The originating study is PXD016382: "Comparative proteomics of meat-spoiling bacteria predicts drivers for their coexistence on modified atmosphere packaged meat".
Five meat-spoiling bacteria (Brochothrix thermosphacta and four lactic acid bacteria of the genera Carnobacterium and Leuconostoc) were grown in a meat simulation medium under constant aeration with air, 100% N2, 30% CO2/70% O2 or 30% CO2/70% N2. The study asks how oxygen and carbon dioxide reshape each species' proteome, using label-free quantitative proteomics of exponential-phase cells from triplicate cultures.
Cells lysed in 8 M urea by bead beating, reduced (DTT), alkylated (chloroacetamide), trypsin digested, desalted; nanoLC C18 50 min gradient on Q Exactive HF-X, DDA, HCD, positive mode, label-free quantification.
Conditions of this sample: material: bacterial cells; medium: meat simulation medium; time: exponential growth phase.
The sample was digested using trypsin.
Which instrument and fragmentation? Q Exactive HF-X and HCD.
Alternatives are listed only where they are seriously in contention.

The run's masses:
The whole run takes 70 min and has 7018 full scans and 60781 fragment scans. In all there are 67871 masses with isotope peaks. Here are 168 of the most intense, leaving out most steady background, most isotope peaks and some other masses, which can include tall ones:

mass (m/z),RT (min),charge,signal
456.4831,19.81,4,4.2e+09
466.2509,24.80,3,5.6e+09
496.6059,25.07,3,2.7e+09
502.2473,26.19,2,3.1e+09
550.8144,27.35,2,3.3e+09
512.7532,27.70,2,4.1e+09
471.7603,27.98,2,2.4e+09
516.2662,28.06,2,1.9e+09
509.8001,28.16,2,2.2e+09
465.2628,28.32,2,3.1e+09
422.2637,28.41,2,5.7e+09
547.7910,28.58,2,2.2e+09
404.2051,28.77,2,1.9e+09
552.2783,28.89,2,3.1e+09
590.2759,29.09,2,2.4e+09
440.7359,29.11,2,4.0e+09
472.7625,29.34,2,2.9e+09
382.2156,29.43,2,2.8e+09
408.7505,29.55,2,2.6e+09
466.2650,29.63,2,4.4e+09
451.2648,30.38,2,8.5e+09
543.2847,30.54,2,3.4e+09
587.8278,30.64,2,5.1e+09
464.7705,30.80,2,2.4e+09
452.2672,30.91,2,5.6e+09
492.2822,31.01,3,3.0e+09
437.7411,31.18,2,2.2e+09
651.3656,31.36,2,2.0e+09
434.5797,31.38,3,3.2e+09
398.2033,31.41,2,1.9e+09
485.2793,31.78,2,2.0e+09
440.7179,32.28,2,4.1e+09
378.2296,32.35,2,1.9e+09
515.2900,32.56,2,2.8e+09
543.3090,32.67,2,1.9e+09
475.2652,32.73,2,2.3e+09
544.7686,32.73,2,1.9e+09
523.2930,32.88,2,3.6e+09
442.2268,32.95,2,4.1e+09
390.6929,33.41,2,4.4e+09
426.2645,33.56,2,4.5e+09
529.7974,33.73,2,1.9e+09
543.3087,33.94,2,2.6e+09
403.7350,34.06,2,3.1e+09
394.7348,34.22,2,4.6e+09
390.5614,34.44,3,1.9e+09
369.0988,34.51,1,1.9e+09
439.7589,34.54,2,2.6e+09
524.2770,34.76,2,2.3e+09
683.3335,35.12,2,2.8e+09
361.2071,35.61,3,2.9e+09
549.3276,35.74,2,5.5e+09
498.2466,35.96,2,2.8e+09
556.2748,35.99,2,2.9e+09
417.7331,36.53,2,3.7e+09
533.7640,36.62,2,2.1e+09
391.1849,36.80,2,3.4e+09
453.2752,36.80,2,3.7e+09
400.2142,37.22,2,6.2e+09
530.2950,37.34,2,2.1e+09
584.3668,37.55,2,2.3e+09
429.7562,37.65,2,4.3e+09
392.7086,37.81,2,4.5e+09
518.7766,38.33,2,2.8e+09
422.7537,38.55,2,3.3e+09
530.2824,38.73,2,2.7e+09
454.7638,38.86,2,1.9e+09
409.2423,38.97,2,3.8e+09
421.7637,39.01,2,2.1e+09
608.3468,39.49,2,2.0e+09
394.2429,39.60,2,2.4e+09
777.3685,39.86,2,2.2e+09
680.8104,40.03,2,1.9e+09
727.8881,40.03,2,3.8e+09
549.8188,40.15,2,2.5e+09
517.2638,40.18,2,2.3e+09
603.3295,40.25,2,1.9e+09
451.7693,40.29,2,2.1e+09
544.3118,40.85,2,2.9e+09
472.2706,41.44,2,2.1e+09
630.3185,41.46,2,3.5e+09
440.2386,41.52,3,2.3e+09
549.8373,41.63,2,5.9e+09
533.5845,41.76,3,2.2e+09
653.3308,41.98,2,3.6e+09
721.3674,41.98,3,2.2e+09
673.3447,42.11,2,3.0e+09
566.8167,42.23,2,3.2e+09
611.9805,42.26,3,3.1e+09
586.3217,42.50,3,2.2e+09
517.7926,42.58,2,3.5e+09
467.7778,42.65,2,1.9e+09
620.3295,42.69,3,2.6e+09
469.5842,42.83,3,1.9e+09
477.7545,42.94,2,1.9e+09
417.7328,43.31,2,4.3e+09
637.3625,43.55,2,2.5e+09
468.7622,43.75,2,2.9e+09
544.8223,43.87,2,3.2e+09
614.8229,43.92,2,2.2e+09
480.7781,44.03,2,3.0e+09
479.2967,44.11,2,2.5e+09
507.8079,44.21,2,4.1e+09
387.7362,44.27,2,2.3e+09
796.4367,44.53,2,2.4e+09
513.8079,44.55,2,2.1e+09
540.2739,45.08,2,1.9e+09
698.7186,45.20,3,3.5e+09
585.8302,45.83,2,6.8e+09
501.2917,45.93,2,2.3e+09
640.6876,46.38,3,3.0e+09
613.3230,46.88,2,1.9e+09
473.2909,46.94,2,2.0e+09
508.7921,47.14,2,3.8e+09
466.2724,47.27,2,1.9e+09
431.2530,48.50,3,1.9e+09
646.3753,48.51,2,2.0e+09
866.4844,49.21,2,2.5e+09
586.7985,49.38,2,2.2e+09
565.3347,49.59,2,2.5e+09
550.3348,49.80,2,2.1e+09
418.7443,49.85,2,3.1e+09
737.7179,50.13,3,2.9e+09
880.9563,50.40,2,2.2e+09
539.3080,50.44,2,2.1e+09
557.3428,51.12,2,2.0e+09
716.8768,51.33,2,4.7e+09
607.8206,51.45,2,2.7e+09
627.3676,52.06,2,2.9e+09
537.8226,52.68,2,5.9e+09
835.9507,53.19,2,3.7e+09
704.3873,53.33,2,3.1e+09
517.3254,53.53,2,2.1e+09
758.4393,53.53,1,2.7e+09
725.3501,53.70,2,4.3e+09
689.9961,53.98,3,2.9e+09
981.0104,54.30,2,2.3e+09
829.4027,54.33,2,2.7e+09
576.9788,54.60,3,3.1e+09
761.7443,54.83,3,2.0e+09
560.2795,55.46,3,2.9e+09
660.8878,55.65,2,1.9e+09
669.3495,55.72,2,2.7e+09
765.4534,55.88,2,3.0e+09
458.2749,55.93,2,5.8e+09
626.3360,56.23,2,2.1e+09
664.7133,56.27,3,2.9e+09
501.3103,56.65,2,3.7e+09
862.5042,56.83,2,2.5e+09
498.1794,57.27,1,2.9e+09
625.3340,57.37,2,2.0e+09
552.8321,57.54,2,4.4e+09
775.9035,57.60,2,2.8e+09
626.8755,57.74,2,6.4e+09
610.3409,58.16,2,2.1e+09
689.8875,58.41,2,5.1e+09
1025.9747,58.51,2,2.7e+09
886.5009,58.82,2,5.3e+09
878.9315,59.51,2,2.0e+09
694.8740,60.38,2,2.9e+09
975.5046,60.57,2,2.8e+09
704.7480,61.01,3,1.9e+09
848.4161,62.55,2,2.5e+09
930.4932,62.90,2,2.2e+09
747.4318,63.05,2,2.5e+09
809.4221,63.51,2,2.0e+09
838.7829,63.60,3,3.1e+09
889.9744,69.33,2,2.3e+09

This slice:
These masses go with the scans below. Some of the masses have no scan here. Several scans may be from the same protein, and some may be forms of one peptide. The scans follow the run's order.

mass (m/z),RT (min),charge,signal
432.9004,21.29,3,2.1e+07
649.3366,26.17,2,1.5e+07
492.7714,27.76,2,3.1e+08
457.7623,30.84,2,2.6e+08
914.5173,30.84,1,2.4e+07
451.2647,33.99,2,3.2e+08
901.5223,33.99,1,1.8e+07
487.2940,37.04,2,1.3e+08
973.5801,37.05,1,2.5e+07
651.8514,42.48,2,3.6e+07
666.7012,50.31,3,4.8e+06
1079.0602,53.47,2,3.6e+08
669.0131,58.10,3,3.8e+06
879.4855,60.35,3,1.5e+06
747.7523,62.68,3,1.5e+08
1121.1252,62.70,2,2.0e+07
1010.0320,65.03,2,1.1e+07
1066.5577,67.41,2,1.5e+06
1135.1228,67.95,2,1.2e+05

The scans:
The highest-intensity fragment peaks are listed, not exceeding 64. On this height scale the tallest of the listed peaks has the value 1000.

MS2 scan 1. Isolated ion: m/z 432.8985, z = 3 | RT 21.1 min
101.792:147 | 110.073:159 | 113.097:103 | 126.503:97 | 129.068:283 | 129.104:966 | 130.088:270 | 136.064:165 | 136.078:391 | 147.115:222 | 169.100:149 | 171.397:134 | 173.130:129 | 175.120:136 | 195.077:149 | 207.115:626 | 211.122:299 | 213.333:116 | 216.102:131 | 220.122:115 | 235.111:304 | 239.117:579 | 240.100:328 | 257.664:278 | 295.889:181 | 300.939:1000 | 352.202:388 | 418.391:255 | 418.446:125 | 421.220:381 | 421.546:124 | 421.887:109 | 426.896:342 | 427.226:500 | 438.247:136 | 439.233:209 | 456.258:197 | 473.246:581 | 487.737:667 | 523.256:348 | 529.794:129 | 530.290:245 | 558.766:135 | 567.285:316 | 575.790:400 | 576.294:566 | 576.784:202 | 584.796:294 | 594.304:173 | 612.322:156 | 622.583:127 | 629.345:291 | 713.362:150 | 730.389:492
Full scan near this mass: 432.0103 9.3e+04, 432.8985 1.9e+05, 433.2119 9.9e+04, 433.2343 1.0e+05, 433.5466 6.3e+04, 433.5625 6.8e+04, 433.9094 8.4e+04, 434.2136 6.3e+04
Ions assigned: y1-H2O at 129.104; b2-H2O at 239.117; y10-NH3^2+ at 576.294; precursor-NH3^3+ at 427.226; y6 at 730.389; b10^2+ at 575.790; b3-H2O at 352.202; b4-H2O at 421.220; precursor-H2O^3+ at 426.896; b2-NH3 at 240.100; b5 at 567.285; y5 at 629.345; y4^2+ at 257.664; y1-NH3 at 130.088; y1 at 147.115; b4 at 439.233; y5-NH3 at 612.322; y6-NH3 at 713.362
Assignment: QQIS[Dehydrated]QTDRPNK (confidence 0.60)
Protein: PadR family transcriptional regulator (KII88_00255, A0AB35FW89), if the peptide is right

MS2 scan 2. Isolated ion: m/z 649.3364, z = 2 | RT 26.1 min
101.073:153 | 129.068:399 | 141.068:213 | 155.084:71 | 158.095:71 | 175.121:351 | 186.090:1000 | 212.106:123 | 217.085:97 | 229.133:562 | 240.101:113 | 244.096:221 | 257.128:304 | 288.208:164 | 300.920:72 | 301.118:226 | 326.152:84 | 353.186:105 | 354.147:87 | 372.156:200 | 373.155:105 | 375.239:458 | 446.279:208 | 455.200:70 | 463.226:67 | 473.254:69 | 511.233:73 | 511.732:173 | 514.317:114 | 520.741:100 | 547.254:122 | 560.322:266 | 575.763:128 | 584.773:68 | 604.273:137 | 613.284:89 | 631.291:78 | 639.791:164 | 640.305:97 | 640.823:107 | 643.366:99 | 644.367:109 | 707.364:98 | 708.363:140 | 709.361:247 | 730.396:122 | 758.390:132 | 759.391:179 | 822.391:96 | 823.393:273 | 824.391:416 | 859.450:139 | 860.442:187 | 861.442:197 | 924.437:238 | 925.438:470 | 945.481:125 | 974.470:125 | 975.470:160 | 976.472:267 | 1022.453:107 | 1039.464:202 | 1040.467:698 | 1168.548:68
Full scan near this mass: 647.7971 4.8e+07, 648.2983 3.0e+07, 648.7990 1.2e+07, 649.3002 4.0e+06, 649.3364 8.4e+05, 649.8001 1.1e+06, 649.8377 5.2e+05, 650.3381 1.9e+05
Ions assigned: Imm-Q at 101.073; y8 at 945.481; a2 at 212.106; y6 at 730.396; y4 at 514.317; b2 at 240.101; precursor-NH3^2+ at 640.823; b3 at 353.186
Assignment: [Gln->pyro-Glu]-QQISQTDRPNK (confidence 0.90)
Protein: PadR family transcriptional regulator (KII88_00255, A0AB35FW89)
Likely co-fragmented peptide: AGGADTDM[Oxidation]NASLR (2+), giving b2 at 129.068; y1 at 175.121; b3 at 186.090; b4 at 257.128; y2 at 288.208; b5 at 372.156; y3 at 375.239; y4 at 446.279; y5 at 560.322; y6 at 707.364; y7 at 822.391

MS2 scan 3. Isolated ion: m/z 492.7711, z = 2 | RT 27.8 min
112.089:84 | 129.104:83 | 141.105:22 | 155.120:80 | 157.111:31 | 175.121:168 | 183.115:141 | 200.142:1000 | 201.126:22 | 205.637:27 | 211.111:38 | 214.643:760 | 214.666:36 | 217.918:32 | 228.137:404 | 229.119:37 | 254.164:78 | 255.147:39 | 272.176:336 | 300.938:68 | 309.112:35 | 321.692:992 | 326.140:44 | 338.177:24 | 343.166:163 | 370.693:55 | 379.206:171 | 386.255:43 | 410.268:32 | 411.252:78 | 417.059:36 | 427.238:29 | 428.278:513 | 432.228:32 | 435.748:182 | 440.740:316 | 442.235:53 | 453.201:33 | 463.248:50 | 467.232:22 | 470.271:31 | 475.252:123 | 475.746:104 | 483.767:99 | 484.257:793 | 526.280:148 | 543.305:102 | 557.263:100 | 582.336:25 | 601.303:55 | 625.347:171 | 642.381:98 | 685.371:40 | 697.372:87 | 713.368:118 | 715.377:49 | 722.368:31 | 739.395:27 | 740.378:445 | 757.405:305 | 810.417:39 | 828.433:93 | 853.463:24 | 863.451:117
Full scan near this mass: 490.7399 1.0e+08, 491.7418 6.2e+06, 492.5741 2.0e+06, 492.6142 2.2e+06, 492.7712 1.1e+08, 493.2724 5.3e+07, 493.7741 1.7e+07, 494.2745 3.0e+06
Ions assigned: a2 at 200.142; y5^2+ at 321.692; precursor-NH3^2+ at 484.257; y3 at 428.278; y6-NH3 at 740.378; b2 at 228.137; y2 at 272.176; y6 at 757.405; y7^2+ at 435.748; y5-NH3 at 625.347; y6^2+ at 379.206; y1 at 175.121; b3 at 343.166; y4-NH3 at 526.280; b6 at 713.368; y4 at 543.305; b5 at 557.263; precursor-H2O^2+ at 483.767; y5 at 642.381; Imm-R-NH3 at 112.089; y3-NH3 at 411.252; y2-H2O at 254.164; y6-NH3^2+ at 370.693; b4 at 442.235; b3-NH3 at 326.140; a6 at 685.371; b7 at 810.417; y2-NH3 at 255.147; b2-NH3 at 211.111; int(LD) at 229.119; y3-H2O at 410.268; y1-H2O at 157.111; y7-NH3^2+ at 427.238; y6-H2O at 739.395; y7-NH3 at 853.463; int(LD-CO) at 201.126
Assignment: NLDVDRPR (confidence 0.99)
Protein: Glutamine--fructose-6-phosphate aminotransferase [isomerizing] (glmS, A0AB35G0H0)

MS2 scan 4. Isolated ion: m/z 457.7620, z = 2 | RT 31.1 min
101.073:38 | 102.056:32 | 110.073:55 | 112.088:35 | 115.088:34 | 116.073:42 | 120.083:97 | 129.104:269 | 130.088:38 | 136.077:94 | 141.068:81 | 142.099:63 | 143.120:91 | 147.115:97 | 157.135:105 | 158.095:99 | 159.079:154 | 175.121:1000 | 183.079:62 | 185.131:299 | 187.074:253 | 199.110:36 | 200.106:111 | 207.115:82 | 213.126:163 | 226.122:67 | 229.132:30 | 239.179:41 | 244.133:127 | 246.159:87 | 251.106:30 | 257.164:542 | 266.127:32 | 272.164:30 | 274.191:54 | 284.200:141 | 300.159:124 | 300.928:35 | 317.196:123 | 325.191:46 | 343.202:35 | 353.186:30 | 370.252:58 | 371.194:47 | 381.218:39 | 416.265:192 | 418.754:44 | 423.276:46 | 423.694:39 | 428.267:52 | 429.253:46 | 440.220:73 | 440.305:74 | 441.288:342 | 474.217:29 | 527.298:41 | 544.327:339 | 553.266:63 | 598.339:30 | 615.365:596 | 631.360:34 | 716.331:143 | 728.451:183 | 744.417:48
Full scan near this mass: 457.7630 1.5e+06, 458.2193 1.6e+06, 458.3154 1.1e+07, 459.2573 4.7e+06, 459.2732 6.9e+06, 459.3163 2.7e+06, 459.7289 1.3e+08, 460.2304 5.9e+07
Ions assigned: y1 at 175.121; y6 at 615.365; y5 at 544.327; int(IA) at 185.131; b2 at 187.074; y4 at 416.265; y7 at 728.451; a2 at 159.079; b3 at 300.159; y3 at 317.196; int(AQ) at 200.106; int(IA-CO) at 157.135; y1-NH3 at 158.095; y2 at 246.159; b4 at 371.194; y8^2+ at 429.253; y5-NH3 at 527.298; Imm-Q at 101.073; Imm-R-NH3 at 112.088; a4 at 343.202; Imm-E at 102.056; y6-NH3 at 598.339; y2-NH3 at 229.132; a3 at 272.164; b4-H2O at 353.186
Assignment: GEIAQVAAR (confidence 0.99)
Protein: Glutamine--fructose-6-phosphate aminotransferase [isomerizing] (glmS, A0AB35G0H0)

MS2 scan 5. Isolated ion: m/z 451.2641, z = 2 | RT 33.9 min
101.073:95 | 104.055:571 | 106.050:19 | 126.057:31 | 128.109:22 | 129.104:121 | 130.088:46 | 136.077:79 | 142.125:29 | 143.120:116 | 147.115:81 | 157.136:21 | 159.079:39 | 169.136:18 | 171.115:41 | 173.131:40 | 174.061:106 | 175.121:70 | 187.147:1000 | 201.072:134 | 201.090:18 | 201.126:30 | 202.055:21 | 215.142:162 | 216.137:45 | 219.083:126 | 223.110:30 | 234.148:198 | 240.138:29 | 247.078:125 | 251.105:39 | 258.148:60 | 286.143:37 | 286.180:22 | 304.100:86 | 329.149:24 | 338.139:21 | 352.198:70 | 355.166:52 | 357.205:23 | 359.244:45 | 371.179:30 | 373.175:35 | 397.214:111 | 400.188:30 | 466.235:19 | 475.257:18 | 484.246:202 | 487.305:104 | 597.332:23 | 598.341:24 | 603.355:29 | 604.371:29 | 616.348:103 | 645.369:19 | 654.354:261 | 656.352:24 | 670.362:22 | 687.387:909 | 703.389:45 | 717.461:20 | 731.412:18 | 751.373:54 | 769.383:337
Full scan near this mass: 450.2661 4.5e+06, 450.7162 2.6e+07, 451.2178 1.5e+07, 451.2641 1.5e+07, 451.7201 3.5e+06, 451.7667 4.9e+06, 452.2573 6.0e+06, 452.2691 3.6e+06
Ions assigned: a2 at 187.147; y6 at 687.387; b2 at 215.142; b4-H2O at 397.214; y4 at 487.305; y5 at 616.348; Imm-Q at 101.073; y1 at 175.121; y3 at 359.244; int(AEQA) at 400.188; int(AEQ) at 329.149; y5-H2O at 598.341; b3 at 286.180; y6-NH3 at 670.362; int(AE) at 201.090
Assignment: TIAEQALR (confidence 0.99)
Protein: Glutamine--fructose-6-phosphate aminotransferase [isomerizing] (glmS, A0AB35G0H0)

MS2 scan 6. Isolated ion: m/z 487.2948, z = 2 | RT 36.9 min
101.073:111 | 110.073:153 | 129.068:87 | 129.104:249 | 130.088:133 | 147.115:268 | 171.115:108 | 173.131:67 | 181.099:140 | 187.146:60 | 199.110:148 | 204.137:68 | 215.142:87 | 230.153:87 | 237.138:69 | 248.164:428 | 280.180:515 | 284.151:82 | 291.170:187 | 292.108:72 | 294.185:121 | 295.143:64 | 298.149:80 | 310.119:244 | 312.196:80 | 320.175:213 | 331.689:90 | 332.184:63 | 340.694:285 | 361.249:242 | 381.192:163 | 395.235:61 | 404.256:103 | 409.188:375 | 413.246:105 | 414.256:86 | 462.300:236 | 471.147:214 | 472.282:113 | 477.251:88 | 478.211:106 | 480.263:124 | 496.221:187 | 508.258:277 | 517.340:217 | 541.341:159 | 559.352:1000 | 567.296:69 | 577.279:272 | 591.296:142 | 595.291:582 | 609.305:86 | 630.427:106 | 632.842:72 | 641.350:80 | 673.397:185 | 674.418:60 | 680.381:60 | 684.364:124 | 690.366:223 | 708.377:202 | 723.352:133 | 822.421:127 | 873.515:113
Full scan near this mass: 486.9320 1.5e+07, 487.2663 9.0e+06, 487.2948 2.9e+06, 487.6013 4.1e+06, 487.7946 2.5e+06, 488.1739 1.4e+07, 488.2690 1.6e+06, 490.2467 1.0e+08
Ions assigned: y1 at 147.115; y1-H2O at 129.104; y5 at 517.340; y3 at 291.170; y1-NH3 at 130.088; a2 at 101.073; y6 at 630.427; y4 at 404.256; b2 at 129.068; y8-H2O^2+ at 414.256; y2 at 204.137
Assignment: GANTIIISGK (confidence 0.90)
Protein: Glutamine--fructose-6-phosphate aminotransferase [isomerizing] (glmS, A0AB35G0H0)

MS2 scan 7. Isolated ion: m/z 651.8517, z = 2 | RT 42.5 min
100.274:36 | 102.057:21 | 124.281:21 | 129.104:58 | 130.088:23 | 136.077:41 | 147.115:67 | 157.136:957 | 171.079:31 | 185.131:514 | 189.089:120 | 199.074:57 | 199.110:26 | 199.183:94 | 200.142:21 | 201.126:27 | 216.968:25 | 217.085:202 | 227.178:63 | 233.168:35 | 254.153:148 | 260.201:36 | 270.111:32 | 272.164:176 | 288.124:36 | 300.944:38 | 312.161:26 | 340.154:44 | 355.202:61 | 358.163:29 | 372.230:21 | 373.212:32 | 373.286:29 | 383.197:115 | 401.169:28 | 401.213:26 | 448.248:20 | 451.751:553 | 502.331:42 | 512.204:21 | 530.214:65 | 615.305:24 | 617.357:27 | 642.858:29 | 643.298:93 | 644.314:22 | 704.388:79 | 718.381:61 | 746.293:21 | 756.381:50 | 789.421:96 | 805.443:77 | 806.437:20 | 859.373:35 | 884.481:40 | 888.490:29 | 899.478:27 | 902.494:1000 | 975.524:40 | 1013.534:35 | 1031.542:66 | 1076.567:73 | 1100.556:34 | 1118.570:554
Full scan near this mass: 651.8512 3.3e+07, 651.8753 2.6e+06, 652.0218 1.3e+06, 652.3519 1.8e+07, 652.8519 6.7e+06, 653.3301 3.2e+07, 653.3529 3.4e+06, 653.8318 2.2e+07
Ions assigned: y8 at 902.494; a2 at 157.136; y10 at 1118.570; y8^2+ at 451.751; b2 at 185.131; int(SE) at 217.085; b3 at 272.164; b3-H2O at 254.153; int(TS) at 189.089; b4-H2O at 383.197; int(PTSDEI) at 643.298; y6 at 704.388; y7 at 805.443; y1 at 147.115; y9 at 1031.542; int(PTSDE) at 530.214; y1-H2O at 129.104; int(SE-H2O) at 199.074; int(DEI-H2O) at 340.154; y4 at 502.331; y8-H2O at 884.481; y2 at 260.201; y9-H2O at 1013.534; y10-H2O at 1100.556; a4 at 373.212; int(TS-H2O) at 171.079; int(DEI) at 358.163; y3 at 373.286; int(PTSD) at 401.169; int(IS) at 201.126; y5 at 617.357; int(PT) at 199.110; b4 at 401.213; y1-NH3 at 130.088; Imm-E at 102.057
Assignment: AISEPTSDEILK (confidence 0.99)
Protein: PadR family transcriptional regulator (KII88_00255, A0AB35FW89)
Likely co-fragmented peptide: LLTSVAGNVSVDK (2+), giving b2 at 227.178; y4 at 448.248; y7 at 718.381; y8 at 789.421; y9 at 888.490; y10 at 975.524; y11 at 1076.567

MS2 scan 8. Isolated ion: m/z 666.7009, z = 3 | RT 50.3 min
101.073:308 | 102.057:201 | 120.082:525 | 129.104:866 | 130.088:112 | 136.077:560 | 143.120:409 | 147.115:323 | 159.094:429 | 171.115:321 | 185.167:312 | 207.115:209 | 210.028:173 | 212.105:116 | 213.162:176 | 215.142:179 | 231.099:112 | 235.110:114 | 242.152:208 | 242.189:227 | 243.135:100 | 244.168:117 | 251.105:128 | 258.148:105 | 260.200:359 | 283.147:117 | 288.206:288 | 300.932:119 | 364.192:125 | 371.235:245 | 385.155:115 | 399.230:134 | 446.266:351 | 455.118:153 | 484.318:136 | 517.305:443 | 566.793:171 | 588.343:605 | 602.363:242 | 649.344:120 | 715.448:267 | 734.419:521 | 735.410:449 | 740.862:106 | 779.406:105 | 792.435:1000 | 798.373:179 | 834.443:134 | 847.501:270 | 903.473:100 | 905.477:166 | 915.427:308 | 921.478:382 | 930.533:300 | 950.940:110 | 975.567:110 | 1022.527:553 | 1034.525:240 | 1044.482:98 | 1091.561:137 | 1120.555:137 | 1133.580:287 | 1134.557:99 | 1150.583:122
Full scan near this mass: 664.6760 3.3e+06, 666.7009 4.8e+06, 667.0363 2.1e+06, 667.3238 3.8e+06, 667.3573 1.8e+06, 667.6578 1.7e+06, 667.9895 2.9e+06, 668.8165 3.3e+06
Ions assigned: y8 at 792.435; y1-H2O at 129.104; y6 at 588.343; Imm-Y at 136.077; y10 at 1022.527; Imm-F at 120.082; b6 at 734.419; y7 at 735.410; y5 at 517.305; y9 at 921.478; y2 at 260.200; y4 at 446.266; y1 at 147.115; Imm-Q at 101.073; b7 at 847.501; b3 at 371.235; b2 at 242.189; int(IQ) at 242.152; Imm-E at 102.057; int(EI-CO) at 215.142; y11-H2O^2+ at 566.793; b4 at 484.318; int(SY) at 251.105; int(ISY) at 364.192; y11 at 1150.583; int(TE) at 231.099; y1-NH3 at 130.088; b8 at 975.567; int(KE) at 258.148; int(EI) at 243.135; y9-H2O at 903.473
Assignment: LKEISYIQTEGFAAGELK at M+1 (confidence 0.99)
Protein: Glutamine--fructose-6-phosphate aminotransferase [isomerizing] (glmS, A0AB35G0H0)

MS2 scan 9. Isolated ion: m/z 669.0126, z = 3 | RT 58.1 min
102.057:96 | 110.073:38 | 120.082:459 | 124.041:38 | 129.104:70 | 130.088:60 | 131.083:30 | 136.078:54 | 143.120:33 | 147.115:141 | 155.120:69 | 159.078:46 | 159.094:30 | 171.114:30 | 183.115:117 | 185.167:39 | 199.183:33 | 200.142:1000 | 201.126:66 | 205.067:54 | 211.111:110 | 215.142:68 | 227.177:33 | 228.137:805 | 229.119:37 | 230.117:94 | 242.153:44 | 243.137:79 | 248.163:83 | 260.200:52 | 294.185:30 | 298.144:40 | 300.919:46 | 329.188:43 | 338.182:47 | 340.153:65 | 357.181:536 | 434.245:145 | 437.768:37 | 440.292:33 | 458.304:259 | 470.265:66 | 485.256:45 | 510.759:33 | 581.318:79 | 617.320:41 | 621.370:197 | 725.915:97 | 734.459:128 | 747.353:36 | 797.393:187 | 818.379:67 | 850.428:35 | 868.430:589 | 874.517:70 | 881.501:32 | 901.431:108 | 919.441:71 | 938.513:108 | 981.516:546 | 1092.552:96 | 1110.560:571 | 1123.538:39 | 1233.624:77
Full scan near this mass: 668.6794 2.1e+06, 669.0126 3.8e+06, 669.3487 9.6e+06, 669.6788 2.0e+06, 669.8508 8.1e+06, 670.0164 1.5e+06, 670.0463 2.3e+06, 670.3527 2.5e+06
Ions assigned: Imm-F at 120.082; y4 at 458.304; y5 at 621.370; y1 at 147.115; y6 at 734.459; b2-H2O at 183.115; b8-H2O at 901.431; y8 at 938.513; b8 at 919.441; y8-CH4SO at 874.517; y1-H2O at 129.104; b2 at 201.126; y1-NH3 at 130.088; Imm-Y at 136.078; y2 at 260.200; b3 at 338.182; b4 at 485.256; b10 at 1123.538; Imm-H at 110.073; b6 at 747.353; y4-H2O at 440.292; y7 at 881.501
Assignment: LSHFFDATFGM[Oxidation]IYPTLK at M+1 (confidence 0.99)
Protein: PadR family transcriptional regulator (KII88_00255, A0AB35FW89)

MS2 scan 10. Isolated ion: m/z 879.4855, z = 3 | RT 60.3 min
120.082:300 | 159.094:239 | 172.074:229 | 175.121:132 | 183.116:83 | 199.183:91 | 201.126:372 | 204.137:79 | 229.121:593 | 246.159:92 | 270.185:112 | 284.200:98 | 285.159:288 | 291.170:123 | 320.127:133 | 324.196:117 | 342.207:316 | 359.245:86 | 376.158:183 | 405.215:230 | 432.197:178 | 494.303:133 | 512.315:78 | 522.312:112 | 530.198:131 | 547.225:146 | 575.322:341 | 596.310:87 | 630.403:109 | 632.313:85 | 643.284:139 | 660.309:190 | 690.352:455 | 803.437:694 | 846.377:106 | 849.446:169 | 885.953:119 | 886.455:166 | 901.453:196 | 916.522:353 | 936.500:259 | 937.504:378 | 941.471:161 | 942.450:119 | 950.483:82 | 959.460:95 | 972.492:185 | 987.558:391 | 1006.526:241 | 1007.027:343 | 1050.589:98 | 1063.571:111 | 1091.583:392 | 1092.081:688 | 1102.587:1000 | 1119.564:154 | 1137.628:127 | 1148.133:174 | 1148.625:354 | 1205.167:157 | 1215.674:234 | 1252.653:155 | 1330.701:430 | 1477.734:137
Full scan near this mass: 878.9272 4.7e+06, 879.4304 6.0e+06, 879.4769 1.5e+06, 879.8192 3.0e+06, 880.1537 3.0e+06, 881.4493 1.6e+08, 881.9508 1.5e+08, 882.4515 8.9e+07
Ions assigned: y20^2+ isotope at 1092.081; b2 at 229.121; y20^2+ at 1091.583; b18-H2O^2+ at 937.504; a2 at 201.126; y18^2+ isotope at 1007.027; b3 at 342.207; y18^2+ at 1006.526; y16^2+ isotope at 886.455; y17-NH3^2+ at 941.471; b5-H2O at 494.303; y1 at 175.121; y16^2+ at 885.953; b3-H2O at 324.196; y5 at 630.403; int(ILG) at 284.200; b5 at 512.315
Assignment: EVILGILQGGPHTGYEINDILQTR (confidence 0.90)
Protein: PadR family transcriptional regulator (KII88_00255, A0AB35FW89)
Likely co-fragmented peptide: DGFWDSLGSQAAYIAR (2+), giving y2 at 246.159; b3 at 320.127; y3 at 359.245; y4 at 522.312; y9 at 936.500

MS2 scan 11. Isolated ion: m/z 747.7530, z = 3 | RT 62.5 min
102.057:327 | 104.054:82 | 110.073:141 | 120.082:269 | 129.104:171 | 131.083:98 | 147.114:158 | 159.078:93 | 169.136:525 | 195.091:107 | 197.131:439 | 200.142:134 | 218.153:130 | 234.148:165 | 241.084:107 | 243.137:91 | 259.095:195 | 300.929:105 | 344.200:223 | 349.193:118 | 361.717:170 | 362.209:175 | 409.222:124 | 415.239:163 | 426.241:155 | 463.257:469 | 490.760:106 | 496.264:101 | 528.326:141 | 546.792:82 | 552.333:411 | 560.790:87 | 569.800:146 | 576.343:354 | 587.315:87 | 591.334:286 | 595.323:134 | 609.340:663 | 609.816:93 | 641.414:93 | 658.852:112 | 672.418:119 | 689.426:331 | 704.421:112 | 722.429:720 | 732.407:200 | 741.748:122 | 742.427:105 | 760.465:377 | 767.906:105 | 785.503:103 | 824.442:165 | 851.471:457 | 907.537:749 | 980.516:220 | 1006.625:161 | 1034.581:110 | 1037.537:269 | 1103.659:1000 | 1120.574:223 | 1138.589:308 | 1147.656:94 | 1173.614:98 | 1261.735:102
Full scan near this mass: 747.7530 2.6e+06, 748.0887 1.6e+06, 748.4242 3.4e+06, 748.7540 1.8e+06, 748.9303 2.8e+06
Ions assigned: y10 at 1103.659; y8 at 907.537; b7 at 722.429; b6 at 609.340; int(PV-CO) at 169.136; y4 at 463.257; b8 at 851.471; int(PV) at 197.131; y10^2+ at 552.333; y7 at 760.465; y5 at 576.343; y6 at 689.426; Imm-E at 102.057; b11 at 1138.589; b6-H2O at 591.334; Imm-F at 120.082; b10 at 1037.537; b11-H2O at 1120.574; y3-H2O at 344.200; b9 at 980.516; int(EE) at 259.095; y3 at 362.209; y1-H2O at 129.104; b7^2+ at 361.717; y2 at 234.148; int(PVFA) at 415.239; y1 at 147.114; b8^2+ at 426.241; b11^2+ at 569.800; int(PVFAL) at 528.326; Imm-H at 110.073; b4 at 409.222; precursor-H2O^3+ at 741.748; b7-H2O at 704.421; b13-H2O^2+ at 658.852; b2 at 195.091; int(EE-H2O) at 241.084; b9^2+ at 490.760; b15-H2O^2+ at 767.906; y12 at 1261.735; int(GT-CO) at 131.083; int(GT) at 159.078; int(PVFALL) at 641.414; int(IE) at 243.137; b11-H2O^2+ at 560.790
Assignment: HGTISLIEEGTPVFALLTQSK (confidence 0.99)
Protein: Glutamine--fructose-6-phosphate aminotransferase [isomerizing] (glmS, A0AB35G0H0)

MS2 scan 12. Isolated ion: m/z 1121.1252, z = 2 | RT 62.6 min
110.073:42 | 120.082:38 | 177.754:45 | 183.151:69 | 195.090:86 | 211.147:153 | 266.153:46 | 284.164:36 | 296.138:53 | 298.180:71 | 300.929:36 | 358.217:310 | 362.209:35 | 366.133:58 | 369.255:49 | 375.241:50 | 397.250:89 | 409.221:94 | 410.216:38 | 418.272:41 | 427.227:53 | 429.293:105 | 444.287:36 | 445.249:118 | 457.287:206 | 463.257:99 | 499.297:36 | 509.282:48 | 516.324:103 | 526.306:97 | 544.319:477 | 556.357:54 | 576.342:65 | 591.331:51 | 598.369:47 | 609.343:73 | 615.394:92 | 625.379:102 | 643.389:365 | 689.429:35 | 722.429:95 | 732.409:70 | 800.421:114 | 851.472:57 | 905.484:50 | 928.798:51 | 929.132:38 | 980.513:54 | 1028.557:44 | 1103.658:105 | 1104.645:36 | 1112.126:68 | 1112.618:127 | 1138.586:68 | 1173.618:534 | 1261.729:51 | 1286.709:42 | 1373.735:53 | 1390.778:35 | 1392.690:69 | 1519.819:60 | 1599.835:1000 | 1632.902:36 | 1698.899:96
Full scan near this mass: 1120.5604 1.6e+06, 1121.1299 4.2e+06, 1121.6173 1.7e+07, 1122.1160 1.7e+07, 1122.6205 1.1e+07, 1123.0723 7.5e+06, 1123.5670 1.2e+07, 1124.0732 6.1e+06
The same neutral mass as scan 11, at another charge and at about the same time. Recurring here: scan 11's b9, b11, y3, y4, y5, y6, y10 and y12.
Ions assigned: precursor-NH3^2+ at 1112.618; y4-H2O at 445.249; y10 at 1103.658; y4 at 463.257; b7 at 722.429; b4 at 409.221; b2 at 195.090; b6 at 609.343; int(TPV) at 298.180; precursor-H2O^2+ at 1112.126; b11 at 1138.586; y5 at 576.342; y14 at 1519.819; b8 at 851.472; b9 at 980.513; y13-NH3 at 1373.735; b3 at 296.138; b6-H2O at 591.331; y12 at 1261.729; Imm-H at 110.073; Imm-F at 120.082; y15 at 1632.902; y13 at 1390.778; y3 at 362.209; y6 at 689.429
Assignment: HGTISLIEEGTPVFALLTQSK (confidence 0.99)
Protein: Glutamine--fructose-6-phosphate aminotransferase [isomerizing] (glmS, A0AB35G0H0)

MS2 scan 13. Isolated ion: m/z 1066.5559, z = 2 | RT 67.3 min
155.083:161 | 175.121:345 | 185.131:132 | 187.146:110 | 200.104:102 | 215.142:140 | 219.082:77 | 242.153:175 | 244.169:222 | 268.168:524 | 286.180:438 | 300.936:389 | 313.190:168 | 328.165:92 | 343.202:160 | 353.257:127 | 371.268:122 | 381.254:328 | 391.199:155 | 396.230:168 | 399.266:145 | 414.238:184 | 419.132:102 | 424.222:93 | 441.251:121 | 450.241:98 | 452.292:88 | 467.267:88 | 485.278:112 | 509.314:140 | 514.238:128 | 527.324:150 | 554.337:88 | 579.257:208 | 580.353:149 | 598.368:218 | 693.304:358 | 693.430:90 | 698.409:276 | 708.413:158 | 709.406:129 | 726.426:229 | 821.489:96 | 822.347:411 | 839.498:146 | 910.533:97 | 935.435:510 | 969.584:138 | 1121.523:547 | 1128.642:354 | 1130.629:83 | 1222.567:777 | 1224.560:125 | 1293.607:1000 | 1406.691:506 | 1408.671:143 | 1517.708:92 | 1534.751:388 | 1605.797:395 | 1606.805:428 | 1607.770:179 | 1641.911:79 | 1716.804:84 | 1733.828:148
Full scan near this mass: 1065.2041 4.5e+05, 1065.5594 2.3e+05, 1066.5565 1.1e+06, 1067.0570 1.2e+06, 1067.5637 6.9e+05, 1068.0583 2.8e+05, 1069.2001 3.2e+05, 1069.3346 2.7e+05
Ions assigned: y11 at 1293.607; y10 at 1222.567; y9 at 1121.523; b3-H2O at 268.168; y8 at 935.435; y12 at 1406.691; b3 at 286.180; y14 isotope at 1606.805; y7 at 822.347; y14 at 1605.797; y13 at 1534.751; y6 at 693.304; y1 at 175.121; b4-H2O at 381.254; b7 at 726.426; b6 at 598.368; y5 at 579.257; int(ATLQ) at 414.238; int(LQ) at 242.153; int(LQA) at 313.190; int(TLQ) at 343.202; b7-H2O at 708.413; y3 at 391.199; b5 at 527.324; b6-H2O at 580.353; y15 at 1733.828; b8 at 839.498; b4 at 399.266; b5-H2O at 509.314; int(TL) at 215.142; b2 at 185.131; b7-NH3 at 709.406; a4 at 371.268; int(LQAQ) at 441.251; int(TL-CO) at 187.146; int(QA) at 200.104; b9 at 910.533; b8-H2O at 821.489; int(QAQ) at 328.165; y13-NH3 at 1517.708; y15-NH3 at 1716.804
Assignment: LATLQAQLATWLENGMTDR (confidence 0.99)
Protein: PadR family transcriptional regulator (KII88_00255, A0AB35FW89)

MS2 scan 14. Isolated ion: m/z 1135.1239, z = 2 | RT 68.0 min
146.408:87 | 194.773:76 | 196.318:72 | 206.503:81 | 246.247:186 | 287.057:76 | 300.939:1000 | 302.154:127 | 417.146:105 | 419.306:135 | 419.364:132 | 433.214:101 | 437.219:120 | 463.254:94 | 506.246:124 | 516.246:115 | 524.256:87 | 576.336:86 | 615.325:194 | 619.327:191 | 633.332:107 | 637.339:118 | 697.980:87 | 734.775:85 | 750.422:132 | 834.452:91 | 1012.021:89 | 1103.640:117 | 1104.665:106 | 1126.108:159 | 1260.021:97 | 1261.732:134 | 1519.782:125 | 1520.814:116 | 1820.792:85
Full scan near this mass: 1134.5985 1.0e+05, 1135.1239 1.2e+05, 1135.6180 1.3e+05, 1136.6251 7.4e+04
Ions assigned: b6-H2O at 619.327; precursor-H2O^2+ at 1126.108; y12 at 1261.732; b7 at 750.422; y14 at 1519.782; b5-H2O at 506.246; b4 at 437.219; b6 at 637.339; y10 at 1103.640; y4 at 463.254; b5 at 524.256; y5 at 576.336
Assignment: [Formyl]-HGTISLIEEGTPVFALLTQSK (confidence 0.30) / HGT[Formyl]ISLIEEGTPVFALLTQSK (confidence 0.10)
Protein: Glutamine--fructose-6-phosphate aminotransferase [isomerizing] (glmS, A0AB35G0H0), if the peptide is right

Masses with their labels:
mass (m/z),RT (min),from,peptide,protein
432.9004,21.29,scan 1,QQIS[Dehydrated]QTDRPNK (uncertain),"PadR family transcriptional regulator (A0AB35FW89), if the peptide is right"
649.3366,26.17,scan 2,[Gln->pyro-Glu]-QQISQTDRPNK,PadR family transcriptional regulator (A0AB35FW89)
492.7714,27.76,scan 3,NLDVDRPR,glmS
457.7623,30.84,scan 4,GEIAQVAAR,glmS
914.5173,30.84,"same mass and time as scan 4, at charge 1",GEIAQVAAR,glmS
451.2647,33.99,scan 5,TIAEQALR,glmS
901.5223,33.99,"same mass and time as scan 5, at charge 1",TIAEQALR,glmS
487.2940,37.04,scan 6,GANTIIISGK,glmS
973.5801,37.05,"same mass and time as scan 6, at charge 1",GANTIIISGK,glmS
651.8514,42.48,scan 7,AISEPTSDEILK,PadR family transcriptional regulator (A0AB35FW89)
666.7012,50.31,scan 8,LKEISYIQTEGFAAGELK at M+1,glmS
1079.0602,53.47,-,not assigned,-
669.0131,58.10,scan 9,LSHFFDATFGM[Oxidation]IYPTLK at M+1,PadR family transcriptional regulator (A0AB35FW89)
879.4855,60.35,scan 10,EVILGILQGGPHTGYEINDILQTR,PadR family transcriptional regulator (A0AB35FW89)
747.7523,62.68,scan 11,HGTISLIEEGTPVFALLTQSK,glmS
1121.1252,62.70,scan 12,HGTISLIEEGTPVFALLTQSK,glmS
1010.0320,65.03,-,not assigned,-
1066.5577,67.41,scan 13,LATLQAQLATWLENGMTDR,PadR family transcriptional regulator (A0AB35FW89)
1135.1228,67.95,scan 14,[Formyl]-HGTISLIEEGTPVFALLTQSK (only a guess),"glmS, if the peptide is right"

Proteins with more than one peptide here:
- Scans 2, 7, 9, 10 and 13: 5 peptides of PadR family transcriptional regulator (KII88_00255, A0AB35FW89). These scans cover residues 7-47, 58-68, 84-95 and 128-146 of its 174 residues. Scan 1 may belong here too.
- Scans 3, 4, 5, 6, 8, 11 and 12: 6 peptides of Glutamine--fructose-6-phosphate aminotransferase [isomerizing] (glmS, A0AB35G0H0). These scans cover residues 452-459, 483-521, 528-546 and 585-592 of its 601 residues. Scan 14 may belong here too.